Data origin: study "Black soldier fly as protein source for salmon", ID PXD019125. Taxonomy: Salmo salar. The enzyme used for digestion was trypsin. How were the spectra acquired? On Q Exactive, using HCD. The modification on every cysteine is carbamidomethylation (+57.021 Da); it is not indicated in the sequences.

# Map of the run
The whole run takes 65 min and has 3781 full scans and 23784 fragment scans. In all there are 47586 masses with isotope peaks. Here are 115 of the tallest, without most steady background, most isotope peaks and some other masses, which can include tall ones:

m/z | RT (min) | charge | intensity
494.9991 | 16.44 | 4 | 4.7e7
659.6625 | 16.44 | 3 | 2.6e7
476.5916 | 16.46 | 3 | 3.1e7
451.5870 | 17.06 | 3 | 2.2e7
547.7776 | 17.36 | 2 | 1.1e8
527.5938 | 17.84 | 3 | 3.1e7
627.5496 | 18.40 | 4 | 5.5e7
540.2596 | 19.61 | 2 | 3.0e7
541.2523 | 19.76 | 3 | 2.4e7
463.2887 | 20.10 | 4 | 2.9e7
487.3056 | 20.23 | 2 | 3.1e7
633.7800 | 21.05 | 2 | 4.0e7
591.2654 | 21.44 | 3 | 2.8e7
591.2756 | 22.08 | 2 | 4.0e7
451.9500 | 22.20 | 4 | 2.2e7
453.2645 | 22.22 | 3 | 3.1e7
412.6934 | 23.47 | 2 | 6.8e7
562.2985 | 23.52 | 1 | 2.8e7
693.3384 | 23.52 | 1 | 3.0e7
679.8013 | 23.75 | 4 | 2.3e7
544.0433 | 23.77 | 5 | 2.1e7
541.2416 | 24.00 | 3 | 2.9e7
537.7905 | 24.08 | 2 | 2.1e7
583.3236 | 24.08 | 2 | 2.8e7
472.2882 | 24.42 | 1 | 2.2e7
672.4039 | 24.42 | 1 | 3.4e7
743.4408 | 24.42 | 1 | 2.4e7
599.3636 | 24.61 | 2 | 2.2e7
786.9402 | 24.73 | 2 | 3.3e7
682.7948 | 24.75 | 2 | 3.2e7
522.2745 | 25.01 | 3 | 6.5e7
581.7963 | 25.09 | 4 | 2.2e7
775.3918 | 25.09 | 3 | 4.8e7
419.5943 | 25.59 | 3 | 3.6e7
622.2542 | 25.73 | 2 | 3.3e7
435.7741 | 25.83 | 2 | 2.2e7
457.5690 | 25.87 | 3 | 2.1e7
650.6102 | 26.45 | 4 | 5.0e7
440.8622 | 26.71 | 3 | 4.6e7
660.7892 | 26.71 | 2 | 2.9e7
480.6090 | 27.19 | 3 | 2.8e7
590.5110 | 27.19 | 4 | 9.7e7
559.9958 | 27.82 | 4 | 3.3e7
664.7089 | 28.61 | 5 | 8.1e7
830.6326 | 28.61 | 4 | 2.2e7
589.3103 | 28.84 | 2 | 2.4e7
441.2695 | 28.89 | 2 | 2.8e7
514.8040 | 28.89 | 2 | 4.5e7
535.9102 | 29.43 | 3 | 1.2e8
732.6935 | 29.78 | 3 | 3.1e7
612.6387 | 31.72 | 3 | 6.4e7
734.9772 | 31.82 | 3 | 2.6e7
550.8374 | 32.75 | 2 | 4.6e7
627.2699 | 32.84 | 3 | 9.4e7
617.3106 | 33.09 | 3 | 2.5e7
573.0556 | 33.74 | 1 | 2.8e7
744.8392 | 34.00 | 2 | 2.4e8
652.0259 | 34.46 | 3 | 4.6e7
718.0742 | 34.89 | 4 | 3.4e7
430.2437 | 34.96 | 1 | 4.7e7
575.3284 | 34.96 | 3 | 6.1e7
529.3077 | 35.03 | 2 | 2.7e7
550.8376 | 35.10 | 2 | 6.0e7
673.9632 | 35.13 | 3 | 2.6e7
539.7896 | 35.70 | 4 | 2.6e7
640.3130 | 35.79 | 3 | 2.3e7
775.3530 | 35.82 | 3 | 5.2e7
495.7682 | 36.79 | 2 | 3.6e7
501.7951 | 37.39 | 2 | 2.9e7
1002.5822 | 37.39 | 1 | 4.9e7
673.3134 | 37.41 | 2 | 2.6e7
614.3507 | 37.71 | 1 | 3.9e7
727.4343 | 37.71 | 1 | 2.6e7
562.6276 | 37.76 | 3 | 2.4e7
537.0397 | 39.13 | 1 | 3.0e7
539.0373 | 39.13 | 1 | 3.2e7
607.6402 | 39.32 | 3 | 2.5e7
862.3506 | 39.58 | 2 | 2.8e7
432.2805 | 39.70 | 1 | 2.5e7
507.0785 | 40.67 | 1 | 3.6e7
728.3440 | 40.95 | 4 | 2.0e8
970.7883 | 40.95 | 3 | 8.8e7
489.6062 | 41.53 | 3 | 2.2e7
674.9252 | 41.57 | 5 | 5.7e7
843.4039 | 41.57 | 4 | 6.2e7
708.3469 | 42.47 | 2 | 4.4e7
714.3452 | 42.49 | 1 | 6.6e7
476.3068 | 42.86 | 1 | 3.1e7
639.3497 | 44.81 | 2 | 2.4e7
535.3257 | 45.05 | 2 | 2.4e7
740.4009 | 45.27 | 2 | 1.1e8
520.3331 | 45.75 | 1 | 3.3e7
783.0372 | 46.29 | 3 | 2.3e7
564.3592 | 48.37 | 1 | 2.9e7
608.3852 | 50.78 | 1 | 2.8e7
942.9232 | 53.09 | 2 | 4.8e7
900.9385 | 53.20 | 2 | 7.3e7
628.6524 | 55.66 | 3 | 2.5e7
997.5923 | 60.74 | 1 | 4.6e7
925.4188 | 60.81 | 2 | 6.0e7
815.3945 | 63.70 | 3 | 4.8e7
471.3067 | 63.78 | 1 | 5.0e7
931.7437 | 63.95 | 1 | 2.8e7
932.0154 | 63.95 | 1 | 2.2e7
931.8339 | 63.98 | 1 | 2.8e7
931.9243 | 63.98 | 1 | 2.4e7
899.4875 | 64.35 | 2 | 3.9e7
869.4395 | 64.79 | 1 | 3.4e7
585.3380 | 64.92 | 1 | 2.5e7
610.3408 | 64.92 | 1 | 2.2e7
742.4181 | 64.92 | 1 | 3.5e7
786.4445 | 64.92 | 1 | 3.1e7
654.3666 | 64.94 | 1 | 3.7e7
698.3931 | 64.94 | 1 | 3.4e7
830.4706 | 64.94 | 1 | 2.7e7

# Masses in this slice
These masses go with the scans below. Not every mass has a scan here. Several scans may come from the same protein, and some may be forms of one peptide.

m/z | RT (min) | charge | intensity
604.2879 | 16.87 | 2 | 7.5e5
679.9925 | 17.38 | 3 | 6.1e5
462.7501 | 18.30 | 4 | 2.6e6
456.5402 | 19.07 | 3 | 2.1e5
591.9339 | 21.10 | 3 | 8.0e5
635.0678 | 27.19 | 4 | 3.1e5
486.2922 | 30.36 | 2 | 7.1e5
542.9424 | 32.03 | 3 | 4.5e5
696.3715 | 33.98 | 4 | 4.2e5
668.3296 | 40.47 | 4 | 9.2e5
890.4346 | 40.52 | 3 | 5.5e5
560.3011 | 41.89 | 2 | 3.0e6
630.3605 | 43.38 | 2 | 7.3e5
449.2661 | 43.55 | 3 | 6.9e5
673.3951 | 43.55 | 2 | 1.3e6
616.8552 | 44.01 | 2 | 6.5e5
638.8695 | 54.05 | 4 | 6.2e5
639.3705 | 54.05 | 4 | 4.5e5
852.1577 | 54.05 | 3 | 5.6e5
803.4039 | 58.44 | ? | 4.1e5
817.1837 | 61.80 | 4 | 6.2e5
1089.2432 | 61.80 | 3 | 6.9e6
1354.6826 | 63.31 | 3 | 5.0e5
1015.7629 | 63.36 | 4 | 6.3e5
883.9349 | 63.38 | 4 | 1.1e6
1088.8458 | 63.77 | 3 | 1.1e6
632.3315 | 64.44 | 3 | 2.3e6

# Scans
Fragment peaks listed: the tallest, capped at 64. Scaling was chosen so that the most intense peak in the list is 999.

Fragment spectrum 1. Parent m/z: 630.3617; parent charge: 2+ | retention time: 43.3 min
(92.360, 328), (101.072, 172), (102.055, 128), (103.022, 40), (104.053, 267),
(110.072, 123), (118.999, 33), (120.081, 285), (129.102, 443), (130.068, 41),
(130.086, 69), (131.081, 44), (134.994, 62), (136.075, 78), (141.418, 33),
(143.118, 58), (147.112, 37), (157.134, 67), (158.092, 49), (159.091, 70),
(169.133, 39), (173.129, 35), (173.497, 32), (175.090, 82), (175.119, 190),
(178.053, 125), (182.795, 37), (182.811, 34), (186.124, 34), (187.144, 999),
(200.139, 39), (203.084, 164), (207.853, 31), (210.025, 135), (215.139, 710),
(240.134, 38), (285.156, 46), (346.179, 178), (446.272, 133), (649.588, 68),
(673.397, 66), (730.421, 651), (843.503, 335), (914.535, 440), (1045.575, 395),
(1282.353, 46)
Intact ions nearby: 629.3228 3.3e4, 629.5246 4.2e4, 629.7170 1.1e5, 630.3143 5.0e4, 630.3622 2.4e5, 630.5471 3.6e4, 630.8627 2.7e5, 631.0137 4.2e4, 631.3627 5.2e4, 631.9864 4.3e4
Leading candidate: TLMALGNLAVTR
Chance of being right: 99%
From: a variant or close relative of Transgelin (TAGL, B5X7F2)
Ions assigned: y1+ = 175.12; y4+ = 446.27; y6+ = 673.40; y7+ = 730.42; y8+ = 843.50; y9+ = 914.54; y10+ = 1045.58; b2+ = 215.14; b3+ = 346.18; y1-NH3+ = 158.09; a2+ = 187.14; int MA-CO = 175.09; int MA = 203.08; int LGN = 285.16; imm M = 104.05

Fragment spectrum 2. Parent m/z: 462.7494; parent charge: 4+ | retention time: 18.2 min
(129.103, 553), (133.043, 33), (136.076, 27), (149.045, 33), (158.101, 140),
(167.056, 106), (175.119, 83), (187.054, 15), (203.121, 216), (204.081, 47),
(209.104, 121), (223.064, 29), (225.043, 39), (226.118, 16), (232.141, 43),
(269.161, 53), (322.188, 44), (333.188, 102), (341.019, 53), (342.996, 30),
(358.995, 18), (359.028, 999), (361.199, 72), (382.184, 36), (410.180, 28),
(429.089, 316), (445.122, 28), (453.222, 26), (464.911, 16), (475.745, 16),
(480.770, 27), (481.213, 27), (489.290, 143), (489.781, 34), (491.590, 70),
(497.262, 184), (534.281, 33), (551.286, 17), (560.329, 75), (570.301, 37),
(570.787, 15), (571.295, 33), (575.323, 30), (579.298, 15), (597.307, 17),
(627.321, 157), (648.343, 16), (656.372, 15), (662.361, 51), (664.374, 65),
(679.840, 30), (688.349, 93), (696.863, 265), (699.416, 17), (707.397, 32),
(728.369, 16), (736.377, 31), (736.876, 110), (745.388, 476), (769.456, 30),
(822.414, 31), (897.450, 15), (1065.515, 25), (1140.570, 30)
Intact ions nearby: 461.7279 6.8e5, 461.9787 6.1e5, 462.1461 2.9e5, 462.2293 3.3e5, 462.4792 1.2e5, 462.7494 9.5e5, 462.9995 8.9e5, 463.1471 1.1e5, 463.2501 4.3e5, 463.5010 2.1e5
Leading candidate: MVKPPRLFGCSNKTGR
Chance of being right: 99%
From: Macrophage-capping protein (LOC106560322, A0A1S3KJ37)
Ions assigned: y1+ = 175.12; y2+ = 232.14; y3+ = 333.19; y5+ = 575.32; y6+ = 662.36; y11++ = 648.34; y12++ = 696.86; y12+++ = 464.91; y13++ = 745.39; y13+++ = 497.26; y12-NH3++ = 688.35; y13-H2O++ = 736.38; y13-NH3++ = 736.88; a2+ = 203.12; imm C(cam) = 133.04

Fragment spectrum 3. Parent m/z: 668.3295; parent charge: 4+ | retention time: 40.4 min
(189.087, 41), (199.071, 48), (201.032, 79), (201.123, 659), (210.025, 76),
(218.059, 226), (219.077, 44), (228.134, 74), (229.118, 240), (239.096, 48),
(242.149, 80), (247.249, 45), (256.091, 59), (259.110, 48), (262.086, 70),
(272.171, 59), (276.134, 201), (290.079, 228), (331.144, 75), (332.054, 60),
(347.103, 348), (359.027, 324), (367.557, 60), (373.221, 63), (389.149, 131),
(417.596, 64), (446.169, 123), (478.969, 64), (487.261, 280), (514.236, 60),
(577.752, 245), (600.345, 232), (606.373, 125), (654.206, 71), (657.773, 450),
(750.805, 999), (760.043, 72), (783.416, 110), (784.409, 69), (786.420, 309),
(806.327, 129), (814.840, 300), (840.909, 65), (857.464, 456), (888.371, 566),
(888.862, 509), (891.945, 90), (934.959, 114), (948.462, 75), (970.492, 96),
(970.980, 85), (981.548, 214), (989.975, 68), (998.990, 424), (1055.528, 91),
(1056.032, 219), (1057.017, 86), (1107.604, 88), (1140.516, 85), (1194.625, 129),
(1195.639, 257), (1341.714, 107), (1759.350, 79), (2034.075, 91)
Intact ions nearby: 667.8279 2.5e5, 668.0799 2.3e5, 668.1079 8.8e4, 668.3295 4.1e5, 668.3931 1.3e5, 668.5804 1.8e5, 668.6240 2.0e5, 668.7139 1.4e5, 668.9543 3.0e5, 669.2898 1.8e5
Leading candidate: IGCEVIGASTDSHFSHLAWINTPR as its M+2 isotope
Chance of being right: 99%
From: Peroxiredoxin-1 (PRDX1, B5X7X7)
Ions assigned: y2+ = 272.17; y3+ = 373.22; y4+ = 487.26; y5+ = 600.35; y6+ = 786.42; y7+ = 857.46; y9+ = 1107.60; y10+ = 1194.63; y11+ = 1341.71; y13++ = 783.42; y14++ = 840.91; y16++ = 934.96; y17++ = 970.49; y18++ = 998.99; y19++ = 1055.53; b3+ = 331.14; y18-H2O++ = 989.98; int IGA = 242.15; int GCE = 347.10; int CEV = 389.15; int GCEV = 446.17; y19++ isotope = 1056.03; y10+ isotope = 1195.64

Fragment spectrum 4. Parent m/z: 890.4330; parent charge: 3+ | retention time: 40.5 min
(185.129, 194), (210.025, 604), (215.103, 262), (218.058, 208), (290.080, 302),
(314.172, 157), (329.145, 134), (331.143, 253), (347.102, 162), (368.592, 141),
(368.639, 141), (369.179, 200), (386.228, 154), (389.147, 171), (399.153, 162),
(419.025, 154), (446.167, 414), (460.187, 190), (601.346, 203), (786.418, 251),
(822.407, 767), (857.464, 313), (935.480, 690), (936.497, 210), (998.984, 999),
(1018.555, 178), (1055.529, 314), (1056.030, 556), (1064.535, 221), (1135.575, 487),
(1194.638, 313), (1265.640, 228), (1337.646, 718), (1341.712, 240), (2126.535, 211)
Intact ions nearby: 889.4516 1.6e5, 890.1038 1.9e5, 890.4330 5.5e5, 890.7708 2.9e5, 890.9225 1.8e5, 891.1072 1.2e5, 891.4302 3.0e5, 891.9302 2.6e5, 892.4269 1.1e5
Leading candidate: IGCEVIGASTDSHFSHLAWINTPR as its M+1 isotope
Chance of being right: 90%
From: Peroxiredoxin-1 (PRDX1, B5X7X7)
Ions assigned: y7+ = 857.46; y10+ = 1194.64; y11+ = 1341.71; y18++ = 998.98; y19++ = 1055.53; b3+ = 331.14; b4+ = 460.19; int GCE = 347.10; int CEV = 389.15; y19++ isotope = 1056.03

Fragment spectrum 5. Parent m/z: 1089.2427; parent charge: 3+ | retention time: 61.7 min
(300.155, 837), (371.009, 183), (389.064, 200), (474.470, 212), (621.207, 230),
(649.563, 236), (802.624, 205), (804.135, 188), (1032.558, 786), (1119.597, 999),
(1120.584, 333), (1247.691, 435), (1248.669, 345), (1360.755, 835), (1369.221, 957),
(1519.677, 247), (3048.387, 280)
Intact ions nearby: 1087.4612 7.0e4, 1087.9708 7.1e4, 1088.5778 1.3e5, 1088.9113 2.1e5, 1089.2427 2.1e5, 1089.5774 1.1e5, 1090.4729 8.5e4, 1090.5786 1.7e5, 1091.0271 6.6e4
Leading candidate: AVEVEPSAAFLNTNDVFVLKSPNTVFLWR as its M+2 isotope
Chance of being right: 25%
Other contenders: AVEVEPSAAFLNTN(+0.98)DVFVLKSPNTVFLWR as its M+1 isotope - 20%; AVEVEPSAAFLN(+0.98)TNDVFVLKSPNTVFLWR as its M+1 isotope - 15%; something unlisted - 40%
A deamidated peptide is hard to tell from a heavier isotope of the unmodified one.
From: Macrophage-capping protein (LOC106560322, A0A1S3KJ37), if the peptide is right
Ions assigned under the best match: y8+ = 1032.56; y9+ = 1119.60; y10+ = 1247.69; y11+ = 1360.76; b3+ = 300.16

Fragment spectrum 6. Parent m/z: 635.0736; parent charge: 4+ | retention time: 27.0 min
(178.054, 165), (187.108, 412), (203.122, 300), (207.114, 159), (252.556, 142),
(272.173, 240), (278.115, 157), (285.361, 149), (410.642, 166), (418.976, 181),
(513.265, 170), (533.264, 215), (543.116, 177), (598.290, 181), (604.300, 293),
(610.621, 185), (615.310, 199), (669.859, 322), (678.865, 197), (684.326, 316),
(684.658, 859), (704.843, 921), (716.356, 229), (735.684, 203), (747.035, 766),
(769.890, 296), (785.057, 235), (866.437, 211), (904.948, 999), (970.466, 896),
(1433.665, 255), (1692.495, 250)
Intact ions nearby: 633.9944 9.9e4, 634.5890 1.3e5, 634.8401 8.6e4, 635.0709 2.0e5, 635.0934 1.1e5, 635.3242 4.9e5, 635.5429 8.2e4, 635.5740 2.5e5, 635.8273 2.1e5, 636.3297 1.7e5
Leading candidate: SVIGLQMGTNKGASQAGMTGYGRPR
Chance of being right: 90%
From: Transgelin (TAGL, B5X7F2)
Ions assigned: y2+ = 272.17; y10++ = 533.26; y14++ = 704.84; y18++ = 904.95; y19++ = 970.47; b2+ = 187.11; b18++ = 866.44; int GYG = 278.12

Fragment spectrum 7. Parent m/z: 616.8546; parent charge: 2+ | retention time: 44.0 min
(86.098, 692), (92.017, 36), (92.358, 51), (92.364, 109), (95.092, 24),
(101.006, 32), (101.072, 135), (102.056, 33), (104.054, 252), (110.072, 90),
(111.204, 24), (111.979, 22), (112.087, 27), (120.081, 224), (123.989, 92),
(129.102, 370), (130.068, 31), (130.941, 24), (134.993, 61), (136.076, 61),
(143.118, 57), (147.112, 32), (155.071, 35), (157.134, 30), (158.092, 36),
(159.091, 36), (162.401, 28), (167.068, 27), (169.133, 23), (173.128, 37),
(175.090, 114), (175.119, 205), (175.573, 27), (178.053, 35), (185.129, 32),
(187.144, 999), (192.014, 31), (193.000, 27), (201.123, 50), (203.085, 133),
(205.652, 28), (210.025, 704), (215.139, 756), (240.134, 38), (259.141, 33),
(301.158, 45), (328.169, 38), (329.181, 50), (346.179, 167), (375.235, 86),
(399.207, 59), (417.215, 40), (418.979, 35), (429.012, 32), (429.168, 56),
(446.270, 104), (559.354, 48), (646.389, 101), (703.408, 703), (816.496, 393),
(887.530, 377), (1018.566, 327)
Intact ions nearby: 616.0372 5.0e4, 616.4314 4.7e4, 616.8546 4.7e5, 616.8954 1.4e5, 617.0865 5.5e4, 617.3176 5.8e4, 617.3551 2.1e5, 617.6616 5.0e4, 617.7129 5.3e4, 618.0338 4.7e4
Leading candidate: TLMALGSLAVTR
Chance of being right: 99%
From: Transgelin (TAGL, B5X7F2)
Ions assigned: y1+ = 175.12; y3+ = 375.24; y4+ = 446.27; y5+ = 559.35; y6+ = 646.39; y7+ = 703.41; y8+ = 816.50; y9+ = 887.53; y10+ = 1018.57; b2+ = 215.14; b3+ = 346.18; b4+ = 417.22; y1-NH3+ = 158.09; y2-NH3+ = 259.14; b3-H2O+ = 328.17; b4-H2O+ = 399.21; a2+ = 187.14; int AL-CO = 157.13; int SL-CO = 173.13; int MA-CO = 175.09; int AL = 185.13; int SL = 201.12; int MA = 203.09; int ALGS = 329.18; imm L/I = 86.10; imm M = 104.05; imm R-NH3 = 112.09

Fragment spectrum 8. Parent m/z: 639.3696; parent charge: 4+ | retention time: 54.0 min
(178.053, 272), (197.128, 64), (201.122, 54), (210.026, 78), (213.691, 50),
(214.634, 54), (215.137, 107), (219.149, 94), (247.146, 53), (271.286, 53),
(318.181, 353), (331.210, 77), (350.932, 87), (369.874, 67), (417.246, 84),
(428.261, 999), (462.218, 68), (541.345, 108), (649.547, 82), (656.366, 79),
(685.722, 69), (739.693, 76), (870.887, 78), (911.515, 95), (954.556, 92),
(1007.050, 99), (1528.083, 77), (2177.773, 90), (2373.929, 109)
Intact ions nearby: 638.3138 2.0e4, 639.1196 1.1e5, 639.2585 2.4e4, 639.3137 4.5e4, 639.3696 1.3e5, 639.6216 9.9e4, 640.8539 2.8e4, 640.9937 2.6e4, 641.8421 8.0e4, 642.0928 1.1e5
Leading candidate: GLFVIDDKGILRQITINDLPVGR as its M+2 isotope
Chance of being right: 85%
Other contenders: something unlisted - 15%
From: Peroxiredoxin-1 (PRDX1, B5X7X7)
Ions assigned: y3+ = 331.21; y4+ = 428.26; y4++ = 214.63; y5+ = 541.35; y6+ = 656.37; y17++ = 954.56; b3+ = 318.18; b4+ = 417.25; int PV = 197.13; int IT = 215.14

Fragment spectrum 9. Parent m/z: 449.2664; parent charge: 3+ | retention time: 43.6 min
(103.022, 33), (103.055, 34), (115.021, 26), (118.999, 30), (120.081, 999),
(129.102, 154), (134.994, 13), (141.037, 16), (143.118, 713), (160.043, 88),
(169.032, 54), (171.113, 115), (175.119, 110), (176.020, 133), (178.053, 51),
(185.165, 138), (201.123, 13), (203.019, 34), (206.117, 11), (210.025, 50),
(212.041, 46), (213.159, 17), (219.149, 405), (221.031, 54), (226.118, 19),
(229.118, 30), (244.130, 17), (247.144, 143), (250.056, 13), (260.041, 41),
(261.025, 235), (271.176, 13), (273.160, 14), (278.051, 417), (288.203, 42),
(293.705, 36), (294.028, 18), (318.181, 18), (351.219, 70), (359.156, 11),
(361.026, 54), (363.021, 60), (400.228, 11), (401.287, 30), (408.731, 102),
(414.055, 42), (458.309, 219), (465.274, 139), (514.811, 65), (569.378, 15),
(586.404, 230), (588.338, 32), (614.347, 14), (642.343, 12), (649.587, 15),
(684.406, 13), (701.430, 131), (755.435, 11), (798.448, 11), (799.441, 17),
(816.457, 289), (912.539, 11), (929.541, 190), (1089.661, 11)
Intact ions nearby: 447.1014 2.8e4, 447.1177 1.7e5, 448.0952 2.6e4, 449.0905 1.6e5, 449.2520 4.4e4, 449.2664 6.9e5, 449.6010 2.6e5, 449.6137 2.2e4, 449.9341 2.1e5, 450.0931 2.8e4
Leading candidate: GLFVIDDKGILR
Chance of being right: 99%
From: Peroxiredoxin-1 (PRDX1, B5X7X7)
Ions assigned: y1+ = 175.12; y2+ = 288.20; y3+ = 401.29; y4+ = 458.31; y5+ = 586.40; y5++ = 293.71; y6+ = 701.43; y6++ = 351.22; y7+ = 816.46; y7++ = 408.73; y8+ = 929.54; y8++ = 465.27; y9++ = 514.81; y10++ = 588.34; b2+ = 171.11; b3+ = 318.18; y2-NH3+ = 271.18; y5-NH3+ = 569.38; y6-NH3+ = 684.41; y7-H2O+ = 798.45; a2+ = 143.12; int VI-CO = 185.17; int ID-CO = 201.12; int VI = 213.16; int FV-CO = 219.15; int ID = 229.12; int DK = 244.13; int FV = 247.14; int DDK = 359.16; imm F = 120.08

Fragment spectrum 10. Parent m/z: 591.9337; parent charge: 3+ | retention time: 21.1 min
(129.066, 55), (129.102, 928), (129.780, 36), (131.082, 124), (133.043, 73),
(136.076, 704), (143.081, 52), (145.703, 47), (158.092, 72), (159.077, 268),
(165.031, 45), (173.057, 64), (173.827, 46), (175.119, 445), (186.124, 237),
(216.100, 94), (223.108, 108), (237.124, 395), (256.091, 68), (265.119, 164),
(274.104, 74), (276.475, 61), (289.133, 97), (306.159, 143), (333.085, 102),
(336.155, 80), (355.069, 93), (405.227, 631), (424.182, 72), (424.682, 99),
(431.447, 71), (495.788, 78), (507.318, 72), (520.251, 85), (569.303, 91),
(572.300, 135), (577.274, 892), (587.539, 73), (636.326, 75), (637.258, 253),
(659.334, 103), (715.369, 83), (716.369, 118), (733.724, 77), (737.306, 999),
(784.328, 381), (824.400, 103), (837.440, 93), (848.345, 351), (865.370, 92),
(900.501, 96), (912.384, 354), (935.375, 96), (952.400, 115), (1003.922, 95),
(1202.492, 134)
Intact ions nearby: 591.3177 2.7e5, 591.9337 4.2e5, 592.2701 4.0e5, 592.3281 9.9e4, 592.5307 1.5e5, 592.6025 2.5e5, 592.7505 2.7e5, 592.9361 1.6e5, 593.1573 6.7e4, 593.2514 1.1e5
Leading candidate: TGDGKISYSQCGDVMR
Chance of being right: 99%
From: Myosin light polypeptide 6 isoform X1 (LOC106567035, A0A1S3LK21)
Ions assigned: y1+ = 175.12; y2+ = 306.16; y3+ = 405.23; y4+ = 520.25; y5+ = 577.27; y6+ = 737.31; y7+ = 865.37; y8+ = 952.40; y10+ = 1202.49; b2+ = 159.08; b3+ = 274.10; b6+ = 572.30; b7+ = 659.33; y1-NH3+ = 158.09; y2-NH3+ = 289.13; y7-NH3+ = 848.35; y7-H2O++ = 424.18; y8-NH3+ = 935.38; b3-H2O+ = 256.09; a2+ = 131.08; int GD = 173.06; int GK = 186.12; int CGD = 333.09; imm C(cam) = 133.04; imm Y = 136.08

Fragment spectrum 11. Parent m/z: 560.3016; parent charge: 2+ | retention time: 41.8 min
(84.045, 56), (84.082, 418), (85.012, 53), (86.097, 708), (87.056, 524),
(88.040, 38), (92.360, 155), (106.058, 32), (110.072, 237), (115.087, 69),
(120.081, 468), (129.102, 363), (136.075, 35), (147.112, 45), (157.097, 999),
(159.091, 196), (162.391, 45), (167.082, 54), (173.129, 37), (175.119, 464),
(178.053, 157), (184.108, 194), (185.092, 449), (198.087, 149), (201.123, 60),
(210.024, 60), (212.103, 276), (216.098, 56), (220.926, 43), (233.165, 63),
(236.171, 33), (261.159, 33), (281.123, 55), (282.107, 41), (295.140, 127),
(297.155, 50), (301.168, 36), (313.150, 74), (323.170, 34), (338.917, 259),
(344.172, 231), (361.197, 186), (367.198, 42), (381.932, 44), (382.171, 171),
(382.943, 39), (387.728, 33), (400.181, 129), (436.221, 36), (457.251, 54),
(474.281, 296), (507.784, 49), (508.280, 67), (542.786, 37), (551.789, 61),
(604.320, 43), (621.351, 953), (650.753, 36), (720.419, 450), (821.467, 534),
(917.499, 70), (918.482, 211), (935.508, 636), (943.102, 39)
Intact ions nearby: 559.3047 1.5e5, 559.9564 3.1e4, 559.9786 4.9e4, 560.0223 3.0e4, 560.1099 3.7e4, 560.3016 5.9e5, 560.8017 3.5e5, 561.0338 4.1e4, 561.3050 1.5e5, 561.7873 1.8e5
Leading candidate: SPNTVFLWR
Chance of being right: 99%
From: Macrophage-capping protein (LOC106560322, A0A1S3KJ37)
Ions assigned: y1+ = 175.12; y2+ = 361.20; y3+ = 474.28; y4+ = 621.35; y5+ = 720.42; y6+ = 821.47; y7+ = 935.51; b2+ = 185.09; b4+ = 400.18; y2-NH3+ = 344.17; y3-NH3+ = 457.25; y4-NH3+ = 604.32; y7-H2O+ = 917.50; y7-NH3+ = 918.48; y8-H2O++ = 507.78; b2-H2O+ = 167.08; b3-H2O+ = 281.12; b3-NH3+ = 282.11; b4-H2O+ = 382.17; a2+ = 157.10; prec-NH3++ = 551.79; int TV-CO = 173.13; int PN-CO = 184.11; int NT-H2O = 198.09; int TV = 201.12; int PN = 212.10; int NT = 216.10; int FL-CO = 233.17; int FL = 261.16; int PNT-H2O = 295.14; int PNT = 313.15; imm L/I = 86.10; imm N = 87.06; imm F = 120.08; imm W = 159.09

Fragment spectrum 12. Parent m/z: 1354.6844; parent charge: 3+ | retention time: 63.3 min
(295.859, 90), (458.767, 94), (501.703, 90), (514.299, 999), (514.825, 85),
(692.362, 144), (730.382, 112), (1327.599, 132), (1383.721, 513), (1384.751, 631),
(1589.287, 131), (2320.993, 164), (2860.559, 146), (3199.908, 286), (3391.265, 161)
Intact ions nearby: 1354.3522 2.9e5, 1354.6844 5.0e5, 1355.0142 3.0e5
Leading candidate: GIAITTIKQGMEPPTFTGWFQAWDPKLWETDPLER as its M+2 isotope
Chance of being right: 60%
Other contenders: something unlisted - 40%
From: Macrophage-capping protein (LOC106560322, A0A1S3KJ37), if the peptide is right
Ions assigned: y4+ = 514.30; y6+ = 730.38; y11+ = 1383.72; y11++ = 692.36

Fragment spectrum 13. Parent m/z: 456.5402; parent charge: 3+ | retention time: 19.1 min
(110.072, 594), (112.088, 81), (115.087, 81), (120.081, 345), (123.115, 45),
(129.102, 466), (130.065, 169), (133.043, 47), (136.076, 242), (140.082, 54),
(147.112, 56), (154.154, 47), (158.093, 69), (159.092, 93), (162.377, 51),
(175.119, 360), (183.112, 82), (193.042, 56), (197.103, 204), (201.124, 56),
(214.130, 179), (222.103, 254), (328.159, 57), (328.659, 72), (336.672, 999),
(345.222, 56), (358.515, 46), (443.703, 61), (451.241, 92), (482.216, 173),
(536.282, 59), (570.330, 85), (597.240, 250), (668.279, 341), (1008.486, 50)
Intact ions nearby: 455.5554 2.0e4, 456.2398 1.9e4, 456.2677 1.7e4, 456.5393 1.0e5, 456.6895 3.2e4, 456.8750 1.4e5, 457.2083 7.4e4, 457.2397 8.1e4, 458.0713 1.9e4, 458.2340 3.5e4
Leading candidate: GRYWHADCFR
Chance of being right: 99%
From: Four and a half LIM domains protein 1 (fhl1b, A0A1S3RI22)
Ions assigned: y1+ = 175.12; y3+ = 482.22; y4+ = 597.24; y5+ = 668.28; b2+ = 214.13; b7++ = 443.70; y1-NH3+ = 158.09; b2-NH3+ = 197.10; imm H = 110.07; imm R-NH3 = 112.09; imm F = 120.08; imm C(cam) = 133.04; imm Y = 136.08; imm W = 159.09

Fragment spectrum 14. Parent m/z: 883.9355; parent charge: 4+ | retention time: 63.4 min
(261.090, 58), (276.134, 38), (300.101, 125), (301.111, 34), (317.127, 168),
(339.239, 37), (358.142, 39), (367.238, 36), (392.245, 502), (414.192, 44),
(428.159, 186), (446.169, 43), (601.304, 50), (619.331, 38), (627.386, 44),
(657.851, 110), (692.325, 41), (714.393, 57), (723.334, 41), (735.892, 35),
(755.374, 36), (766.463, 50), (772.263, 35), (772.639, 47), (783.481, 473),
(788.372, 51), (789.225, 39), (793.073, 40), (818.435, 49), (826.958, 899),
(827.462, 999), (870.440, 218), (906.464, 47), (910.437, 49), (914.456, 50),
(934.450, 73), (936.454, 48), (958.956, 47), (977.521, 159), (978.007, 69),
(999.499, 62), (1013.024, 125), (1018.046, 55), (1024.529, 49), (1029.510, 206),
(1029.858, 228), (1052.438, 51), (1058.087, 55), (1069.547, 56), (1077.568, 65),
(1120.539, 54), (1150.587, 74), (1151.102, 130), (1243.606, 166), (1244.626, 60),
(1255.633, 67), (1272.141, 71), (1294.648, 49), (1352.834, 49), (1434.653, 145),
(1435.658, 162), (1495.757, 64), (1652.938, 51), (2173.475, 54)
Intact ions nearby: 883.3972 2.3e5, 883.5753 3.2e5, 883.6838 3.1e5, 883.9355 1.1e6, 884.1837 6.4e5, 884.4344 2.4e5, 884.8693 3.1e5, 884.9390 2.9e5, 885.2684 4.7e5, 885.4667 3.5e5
Leading candidate: QGMEPPTFTGWFQAWDPKLWETDPLERIR as its M+1 isotope
Chance of being right: 90%
From: Macrophage-capping protein (LOC106560322, A0A1S3KJ37)
Ions assigned: y6+ = 783.48; y6++ = 392.25; y10++ = 657.85; y11++ = 714.39; y13+ = 1652.94; y13++ = 826.96; y15++ = 977.52; y16++ = 1013.02; y18++ = 1150.59; y20++ = 1272.14; y25+++ = 1029.51; b3+ = 317.13; b4+ = 446.17; y6-NH3+ = 766.46; y13-NH3++ = 818.44; b3-NH3+ = 300.10; b4-H2O+ = 428.16; int ME = 261.09; int FQ = 276.13; int PKL = 339.24; int MEP = 358.14; y13++ isotope = 827.46

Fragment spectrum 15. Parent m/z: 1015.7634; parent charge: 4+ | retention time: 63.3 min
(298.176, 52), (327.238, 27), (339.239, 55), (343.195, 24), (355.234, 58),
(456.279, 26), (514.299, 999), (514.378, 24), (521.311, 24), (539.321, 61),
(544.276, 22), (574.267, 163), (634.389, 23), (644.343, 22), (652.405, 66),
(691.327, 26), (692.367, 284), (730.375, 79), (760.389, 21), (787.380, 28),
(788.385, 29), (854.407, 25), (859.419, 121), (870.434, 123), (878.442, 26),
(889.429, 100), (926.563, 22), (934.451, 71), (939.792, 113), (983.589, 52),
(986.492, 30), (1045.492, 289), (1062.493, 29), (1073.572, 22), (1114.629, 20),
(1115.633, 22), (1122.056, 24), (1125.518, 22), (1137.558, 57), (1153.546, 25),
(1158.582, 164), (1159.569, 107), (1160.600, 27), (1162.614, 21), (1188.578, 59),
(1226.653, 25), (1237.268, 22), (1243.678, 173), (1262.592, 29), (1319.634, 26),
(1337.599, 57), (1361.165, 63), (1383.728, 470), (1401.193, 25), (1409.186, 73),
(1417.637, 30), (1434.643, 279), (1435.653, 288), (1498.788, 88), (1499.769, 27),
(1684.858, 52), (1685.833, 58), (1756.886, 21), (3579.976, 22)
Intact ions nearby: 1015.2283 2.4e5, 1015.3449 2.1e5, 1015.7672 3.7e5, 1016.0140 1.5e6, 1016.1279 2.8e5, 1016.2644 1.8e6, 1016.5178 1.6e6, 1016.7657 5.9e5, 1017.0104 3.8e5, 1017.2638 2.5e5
Leading candidate: GIAITTIKQGMEPPTFTGWFQAWDPKLWETDPLER
Chance of being right: 90%
From: Macrophage-capping protein (LOC106560322, A0A1S3KJ37)
Ions assigned: y4+ = 514.30; y6+ = 730.38; y7+ = 859.42; y8+ = 1045.49; y9+ = 1158.58; y11+ = 1383.73; y11++ = 692.37; y13+ = 1684.86; y14++ = 878.44; y18++ = 1137.56; y23++ = 1409.19; y23+++ = 939.79; b4+ = 355.23; b5+ = 456.28; b9+ = 926.56; b10+ = 983.59; b11+ = 1114.63; b12+ = 1243.68; b6-H2O+ = 539.32; b7-H2O+ = 652.41; b12-NH3+ = 1226.65; b27-NH3++ = 1499.77; a4+ = 327.24; int PKL = 339.24; int PPTFT = 544.28; b11+ isotope = 1115.63

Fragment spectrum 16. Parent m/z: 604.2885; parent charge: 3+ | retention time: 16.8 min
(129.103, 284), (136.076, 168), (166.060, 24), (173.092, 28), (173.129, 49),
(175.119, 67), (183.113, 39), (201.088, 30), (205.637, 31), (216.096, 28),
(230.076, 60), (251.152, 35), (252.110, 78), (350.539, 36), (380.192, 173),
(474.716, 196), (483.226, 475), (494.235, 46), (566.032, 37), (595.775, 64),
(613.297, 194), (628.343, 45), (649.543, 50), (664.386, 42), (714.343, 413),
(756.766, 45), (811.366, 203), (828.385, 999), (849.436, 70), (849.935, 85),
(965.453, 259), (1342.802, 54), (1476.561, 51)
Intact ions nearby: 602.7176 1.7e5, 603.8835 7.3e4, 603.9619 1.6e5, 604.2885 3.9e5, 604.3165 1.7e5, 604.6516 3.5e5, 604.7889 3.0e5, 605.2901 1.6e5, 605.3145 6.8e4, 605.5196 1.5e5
Leading candidate: unassigned

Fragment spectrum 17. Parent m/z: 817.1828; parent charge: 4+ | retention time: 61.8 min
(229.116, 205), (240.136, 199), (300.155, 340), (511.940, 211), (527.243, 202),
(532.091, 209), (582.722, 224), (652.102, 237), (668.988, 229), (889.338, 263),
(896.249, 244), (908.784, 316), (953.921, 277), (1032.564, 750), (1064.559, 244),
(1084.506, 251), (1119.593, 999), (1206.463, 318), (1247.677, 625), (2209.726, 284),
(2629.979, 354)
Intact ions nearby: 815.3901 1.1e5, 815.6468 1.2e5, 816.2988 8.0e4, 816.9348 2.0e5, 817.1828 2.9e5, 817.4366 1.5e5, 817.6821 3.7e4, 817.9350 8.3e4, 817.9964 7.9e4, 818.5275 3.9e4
Leading candidate: AVEVEPSAAFLNTNDVFVLKSPNTVFLWR as its M+2 isotope
Chance of being right: 55%
Other contenders: something unlisted - 45%
From: Macrophage-capping protein (LOC106560322, A0A1S3KJ37), if the peptide is right
Ions assigned: y8+ = 1032.56; y9+ = 1119.59; y10+ = 1247.68; b3+ = 300.16; b20-NH3++ = 1064.56; int VE = 229.12

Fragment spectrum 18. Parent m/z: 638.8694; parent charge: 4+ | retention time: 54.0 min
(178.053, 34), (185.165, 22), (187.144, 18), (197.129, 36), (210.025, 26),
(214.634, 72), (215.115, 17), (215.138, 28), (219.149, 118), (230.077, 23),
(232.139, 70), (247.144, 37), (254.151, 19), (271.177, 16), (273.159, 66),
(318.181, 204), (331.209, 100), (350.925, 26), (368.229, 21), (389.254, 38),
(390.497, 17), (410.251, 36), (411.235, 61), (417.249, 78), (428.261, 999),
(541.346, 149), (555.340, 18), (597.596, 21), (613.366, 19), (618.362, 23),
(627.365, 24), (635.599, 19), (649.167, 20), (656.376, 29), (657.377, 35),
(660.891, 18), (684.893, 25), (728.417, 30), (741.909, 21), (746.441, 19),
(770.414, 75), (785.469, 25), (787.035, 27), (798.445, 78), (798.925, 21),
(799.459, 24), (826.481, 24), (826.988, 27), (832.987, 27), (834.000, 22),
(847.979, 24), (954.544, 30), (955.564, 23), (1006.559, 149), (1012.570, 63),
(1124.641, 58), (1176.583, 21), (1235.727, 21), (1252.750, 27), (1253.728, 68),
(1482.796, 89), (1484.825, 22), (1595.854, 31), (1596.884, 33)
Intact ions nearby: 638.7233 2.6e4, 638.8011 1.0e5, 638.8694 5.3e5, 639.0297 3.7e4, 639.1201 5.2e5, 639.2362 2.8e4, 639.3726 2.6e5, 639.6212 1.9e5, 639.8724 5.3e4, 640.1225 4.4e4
Leading candidate: GLFVIDDKGILRQITINDLPVGR
Chance of being right: 98%
From: Peroxiredoxin-1 (PRDX1, B5X7X7)
Ions assigned: y2+ = 232.14; y3+ = 331.21; y4+ = 428.26; y4++ = 214.63; y5+ = 541.35; y5++ = 271.18; y6+ = 656.38; y7+ = 770.41; y15++ = 832.99; y17++ = 954.54; b3+ = 318.18; b4+ = 417.25; b13++ = 728.42; b18++ = 1006.56; y2-NH3+ = 215.12; y4-H2O+ = 410.25; y4-NH3+ = 411.24; b15-H2O++ = 826.48; a4+ = 389.25; int IT-CO = 187.14; int PV = 197.13; int IT = 215.14; int FV-CO = 219.15; int ND = 230.08; int FV = 247.14; int PVG = 254.15; b15-H2O++ isotope = 826.99

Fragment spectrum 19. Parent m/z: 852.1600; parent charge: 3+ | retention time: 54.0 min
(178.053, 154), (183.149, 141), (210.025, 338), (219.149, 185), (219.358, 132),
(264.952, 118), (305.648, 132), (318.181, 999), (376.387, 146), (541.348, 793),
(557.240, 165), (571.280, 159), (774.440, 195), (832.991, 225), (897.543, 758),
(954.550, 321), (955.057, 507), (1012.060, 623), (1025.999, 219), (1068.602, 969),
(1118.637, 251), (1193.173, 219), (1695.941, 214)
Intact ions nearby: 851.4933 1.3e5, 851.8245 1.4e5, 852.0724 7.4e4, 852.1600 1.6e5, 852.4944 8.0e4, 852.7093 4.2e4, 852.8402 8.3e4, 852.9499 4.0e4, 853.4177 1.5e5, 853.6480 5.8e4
Leading candidate: GLFVIDDKGILRQITINDLPVGR as its M+2 isotope
Chance of being right: 90%
From: Peroxiredoxin-1 (PRDX1, B5X7X7)
Ions assigned: y5+ = 541.35; y15++ = 832.99; y17++ = 954.55; y18++ = 1012.06; y19++ = 1068.60; b3+ = 318.18; y17++ isotope = 955.06

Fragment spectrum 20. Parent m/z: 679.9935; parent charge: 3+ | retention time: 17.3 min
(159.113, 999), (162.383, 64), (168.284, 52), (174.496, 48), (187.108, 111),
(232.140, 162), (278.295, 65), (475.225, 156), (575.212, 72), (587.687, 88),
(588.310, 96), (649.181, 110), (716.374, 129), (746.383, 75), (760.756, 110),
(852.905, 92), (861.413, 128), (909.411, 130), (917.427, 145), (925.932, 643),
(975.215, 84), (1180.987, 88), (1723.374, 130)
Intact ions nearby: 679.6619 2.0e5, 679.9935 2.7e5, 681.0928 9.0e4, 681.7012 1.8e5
Leading candidate: SVENKREFSEDQLNEGR as its M+1 isotope
Chance of being right: 90%
From: Transgelin (TAGL, B5X7F2)
Ions assigned: y2+ = 232.14; y4+ = 475.23; y5+ = 588.31; y6+ = 716.37; y14++ = 861.41; y15++ = 925.93; b2+ = 187.11; y14-NH3++ = 852.91; y15-NH3++ = 917.43; a2+ = 159.11

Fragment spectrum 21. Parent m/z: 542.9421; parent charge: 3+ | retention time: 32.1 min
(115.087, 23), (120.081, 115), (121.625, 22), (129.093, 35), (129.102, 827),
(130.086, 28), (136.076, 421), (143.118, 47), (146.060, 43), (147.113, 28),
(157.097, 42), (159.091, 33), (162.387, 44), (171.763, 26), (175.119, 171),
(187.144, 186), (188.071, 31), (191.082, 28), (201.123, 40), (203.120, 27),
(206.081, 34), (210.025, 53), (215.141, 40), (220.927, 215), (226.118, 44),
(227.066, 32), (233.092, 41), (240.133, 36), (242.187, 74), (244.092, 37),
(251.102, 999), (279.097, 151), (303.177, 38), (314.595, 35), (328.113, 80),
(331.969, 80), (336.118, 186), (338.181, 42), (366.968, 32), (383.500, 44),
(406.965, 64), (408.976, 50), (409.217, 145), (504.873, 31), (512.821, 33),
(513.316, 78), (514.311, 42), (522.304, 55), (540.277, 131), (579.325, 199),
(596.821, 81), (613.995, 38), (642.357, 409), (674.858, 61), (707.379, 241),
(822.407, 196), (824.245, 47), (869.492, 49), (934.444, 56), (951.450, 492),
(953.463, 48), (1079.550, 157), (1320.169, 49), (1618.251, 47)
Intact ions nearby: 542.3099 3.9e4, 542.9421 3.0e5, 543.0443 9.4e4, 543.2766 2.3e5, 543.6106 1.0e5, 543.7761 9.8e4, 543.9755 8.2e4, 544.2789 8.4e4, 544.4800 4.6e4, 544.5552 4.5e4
Leading candidate: DYGVLKEDQGIAYR
Chance of being right: 99%
From: Peroxiredoxin-1 (PRDX1, B5X7X7)
Ions assigned: y1+ = 175.12; y2+ = 338.18; y3+ = 409.22; y4+ = 522.30; y5+ = 579.33; y6+ = 707.38; y7+ = 822.41; y8+ = 951.45; y9+ = 1079.55; y9++ = 540.28; y10++ = 596.82; y12++ = 674.86; b2+ = 279.10; b3+ = 336.12; a2+ = 251.10; int GV-CO = 129.10; int GV = 157.10; int LK = 242.19; int DQ = 244.09; imm Y = 136.08

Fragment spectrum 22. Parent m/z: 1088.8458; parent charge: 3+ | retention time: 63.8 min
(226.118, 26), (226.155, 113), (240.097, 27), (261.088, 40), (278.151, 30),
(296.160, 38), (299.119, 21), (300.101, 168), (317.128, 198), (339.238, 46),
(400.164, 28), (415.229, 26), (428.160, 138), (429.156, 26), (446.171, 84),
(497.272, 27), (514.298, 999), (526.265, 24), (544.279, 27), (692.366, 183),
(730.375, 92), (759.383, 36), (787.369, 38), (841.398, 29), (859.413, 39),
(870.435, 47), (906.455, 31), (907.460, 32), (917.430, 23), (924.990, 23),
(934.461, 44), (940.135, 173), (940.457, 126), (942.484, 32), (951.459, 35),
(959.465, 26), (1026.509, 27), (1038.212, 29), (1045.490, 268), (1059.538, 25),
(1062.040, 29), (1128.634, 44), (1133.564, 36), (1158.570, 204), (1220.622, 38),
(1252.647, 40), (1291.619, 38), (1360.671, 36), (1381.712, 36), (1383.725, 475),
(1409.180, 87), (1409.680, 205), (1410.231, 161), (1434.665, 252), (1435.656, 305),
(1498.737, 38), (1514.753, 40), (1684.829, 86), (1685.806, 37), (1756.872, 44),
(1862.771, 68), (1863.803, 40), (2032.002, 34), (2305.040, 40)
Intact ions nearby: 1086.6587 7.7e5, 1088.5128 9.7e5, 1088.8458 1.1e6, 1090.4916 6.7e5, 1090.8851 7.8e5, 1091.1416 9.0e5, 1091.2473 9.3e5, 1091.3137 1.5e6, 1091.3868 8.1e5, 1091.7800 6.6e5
Leading candidate: QGMEPPTFTGWFQAWDPKLWETDPLER as its M+2 isotope
Chance of being right: 75%
Other contenders: QGMEPPTFTGWFQ(+0.98)AWDPKLWETDPLER as its M+1 isotope - 15%
A deamidated peptide is hard to tell from a heavier isotope of the unmodified one.
From: Macrophage-capping protein (LOC106560322, A0A1S3KJ37)
Ions assigned under the best match: y4+ = 514.30; y6+ = 730.38; y7+ = 859.41; y8+ = 1045.49; y9+ = 1158.57; y11+ = 1383.73; y11++ = 692.37; y12+ = 1498.74; y13+ = 1684.83; y15++ = 942.48; y22++ = 1360.67; y23++ = 1409.18; b3+ = 317.13; b4+ = 446.17; y4-NH3+ = 497.27; y7-H2O+ = 841.40; b3-H2O+ = 299.12; b3-NH3+ = 300.10; b4-H2O+ = 428.16; b16-NH3+ = 1862.77; int PK = 226.16; int ME = 261.09; int PPT-H2O = 278.15; int PPT = 296.16; int PKL = 339.24; int PPTFT = 544.28; y23++ isotope = 1409.68

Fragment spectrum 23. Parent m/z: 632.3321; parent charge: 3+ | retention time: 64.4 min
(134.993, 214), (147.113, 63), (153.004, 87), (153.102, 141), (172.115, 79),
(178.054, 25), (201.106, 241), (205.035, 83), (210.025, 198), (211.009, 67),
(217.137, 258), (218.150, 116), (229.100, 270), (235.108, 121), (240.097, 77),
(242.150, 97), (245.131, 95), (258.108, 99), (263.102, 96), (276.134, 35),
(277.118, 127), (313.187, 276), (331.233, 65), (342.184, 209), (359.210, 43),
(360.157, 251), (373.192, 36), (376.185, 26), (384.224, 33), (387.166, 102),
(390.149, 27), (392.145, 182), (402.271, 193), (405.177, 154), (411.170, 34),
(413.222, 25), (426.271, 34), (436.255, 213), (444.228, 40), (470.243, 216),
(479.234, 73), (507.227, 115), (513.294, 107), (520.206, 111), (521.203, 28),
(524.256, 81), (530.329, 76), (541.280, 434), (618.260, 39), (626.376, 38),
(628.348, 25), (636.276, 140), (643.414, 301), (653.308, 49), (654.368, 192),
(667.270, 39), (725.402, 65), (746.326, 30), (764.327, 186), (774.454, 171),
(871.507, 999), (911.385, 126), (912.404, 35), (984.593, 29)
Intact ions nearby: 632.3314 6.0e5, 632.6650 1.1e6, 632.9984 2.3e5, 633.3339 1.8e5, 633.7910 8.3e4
Leading candidate: MLDFEQFLPMLQAIAK
Chance of being right: 99%
From: Myosin light polypeptide 6 isoform X1 (LOC106567035, A0A1S3LK21)
Ions assigned: y1+ = 147.11; y2+ = 218.15; y3+ = 331.23; y4+ = 402.27; y5+ = 530.33; y6+ = 643.41; y7+ = 774.45; y8+ = 871.51; y8++ = 436.26; y9+ = 984.59; b2+ = 245.13; b3+ = 360.16; b4+ = 507.23; b5+ = 636.28; b6+ = 764.33; b5-H2O+ = 618.26; a2+ = 217.14; a4+ = 479.23; int PM-CO = 201.11; int PM = 229.10; int DF-CO = 235.11; int EQ-H2O = 240.10; int LQ = 242.15; int EQ = 258.11; int DF = 263.10; int QF = 276.13; int FE = 277.12; int LQA = 313.19; int LPM = 342.18; int MLQ = 373.19; int LDF = 376.19; int QAIA = 384.22; int FEQ-H2O = 387.17; int DFE = 392.15; int FEQ = 405.18; int LQAI = 426.27; int MLQA = 444.23; int PMLQ = 470.24; int DFEQ = 520.21; int PMLQA = 541.28

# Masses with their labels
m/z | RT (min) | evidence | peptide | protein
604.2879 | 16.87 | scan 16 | unlabelled | -
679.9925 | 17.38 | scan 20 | SVENKREFSEDQLNEGR as its M+1 isotope | TAGL
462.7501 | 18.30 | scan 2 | MVKPPRLFGCSNKTGR | Macrophage-capping protein (A0A1S3KJ37)
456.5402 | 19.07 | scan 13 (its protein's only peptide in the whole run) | GRYWHADCFR | fhl1b (rests on one peptide)
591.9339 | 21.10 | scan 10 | TGDGKISYSQCGDVMR | Myosin light polypeptide 6 isoform X1 (A0A1S3LK21)
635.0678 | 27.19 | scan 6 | SVIGLQMGTNKGASQAGMTGYGRPR | TAGL
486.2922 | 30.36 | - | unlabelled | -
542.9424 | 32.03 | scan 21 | DYGVLKEDQGIAYR | PRDX1
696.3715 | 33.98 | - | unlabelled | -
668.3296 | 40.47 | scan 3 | IGCEVIGASTDSHFSHLAWINTPR as its M+2 isotope | PRDX1
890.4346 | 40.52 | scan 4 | IGCEVIGASTDSHFSHLAWINTPR as its M+1 isotope | PRDX1
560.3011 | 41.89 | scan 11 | SPNTVFLWR | Macrophage-capping protein (A0A1S3KJ37)
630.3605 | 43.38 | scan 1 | TLMALGNLAVTR | a variant or close relative of TAGL
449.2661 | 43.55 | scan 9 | GLFVIDDKGILR | PRDX1
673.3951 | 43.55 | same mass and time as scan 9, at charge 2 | GLFVIDDKGILR | PRDX1
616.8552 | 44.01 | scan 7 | TLMALGSLAVTR | TAGL
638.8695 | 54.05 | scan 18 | GLFVIDDKGILRQITINDLPVGR | PRDX1
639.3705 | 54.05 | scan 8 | GLFVIDDKGILRQITINDLPVGR as its M+2 isotope | PRDX1
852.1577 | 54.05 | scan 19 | GLFVIDDKGILRQITINDLPVGR as its M+2 isotope | PRDX1
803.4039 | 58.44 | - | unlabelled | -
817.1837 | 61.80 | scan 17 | AVEVEPSAAFLNTNDVFVLKSPNTVFLWR as its M+2 isotope (uncertain) | Macrophage-capping protein (A0A1S3KJ37), if the peptide is right
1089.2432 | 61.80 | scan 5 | AVEVEPSAAFLNTNDVFVLKSPNTVFLWR as its M+2 isotope (only a guess) | Macrophage-capping protein (A0A1S3KJ37), if the peptide is right
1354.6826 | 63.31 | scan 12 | GIAITTIKQGMEPPTFTGWFQAWDPKLWETDPLER as its M+2 isotope (uncertain) | Macrophage-capping protein (A0A1S3KJ37), if the peptide is right
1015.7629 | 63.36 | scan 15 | GIAITTIKQGMEPPTFTGWFQAWDPKLWETDPLER | Macrophage-capping protein (A0A1S3KJ37)
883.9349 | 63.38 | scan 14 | QGMEPPTFTGWFQAWDPKLWETDPLERIR as its M+1 isotope | Macrophage-capping protein (A0A1S3KJ37)
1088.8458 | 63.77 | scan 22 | QGMEPPTFTGWFQAWDPKLWETDPLER as its M+2 isotope (uncertain) | Macrophage-capping protein (A0A1S3KJ37)
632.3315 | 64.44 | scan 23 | MLDFEQFLPMLQAIAK | Myosin light polypeptide 6 isoform X1 (A0A1S3LK21)

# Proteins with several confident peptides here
- Scans 1, 6, 7 and 20: 4 peptides of Transgelin (TAGL, B5X7F2) or of its close relatives.
- Scans 2, 11, 14, 15 and 22: 5 peptides of Macrophage-capping protein (LOC106560322, A0A1S3KJ37). These scans cover residues 542-550, 605-620 and 682-718 of its 721 residues. Scans 5, 12 and 17 may belong here too.
- Scans 3, 4, 8, 9, 18, 19 and 21: 4 peptides of Peroxiredoxin-1 (PRDX1, B5X7X7). These scans cover residues 68-91 and 114-150 of its 197 residues.
- Scans 10 and 23: 2 peptides of Myosin light polypeptide 6 isoform X1 (LOC106567035, A0A1S3LK21). These scans cover residues 85-100 and 129-144 of its 216 residues.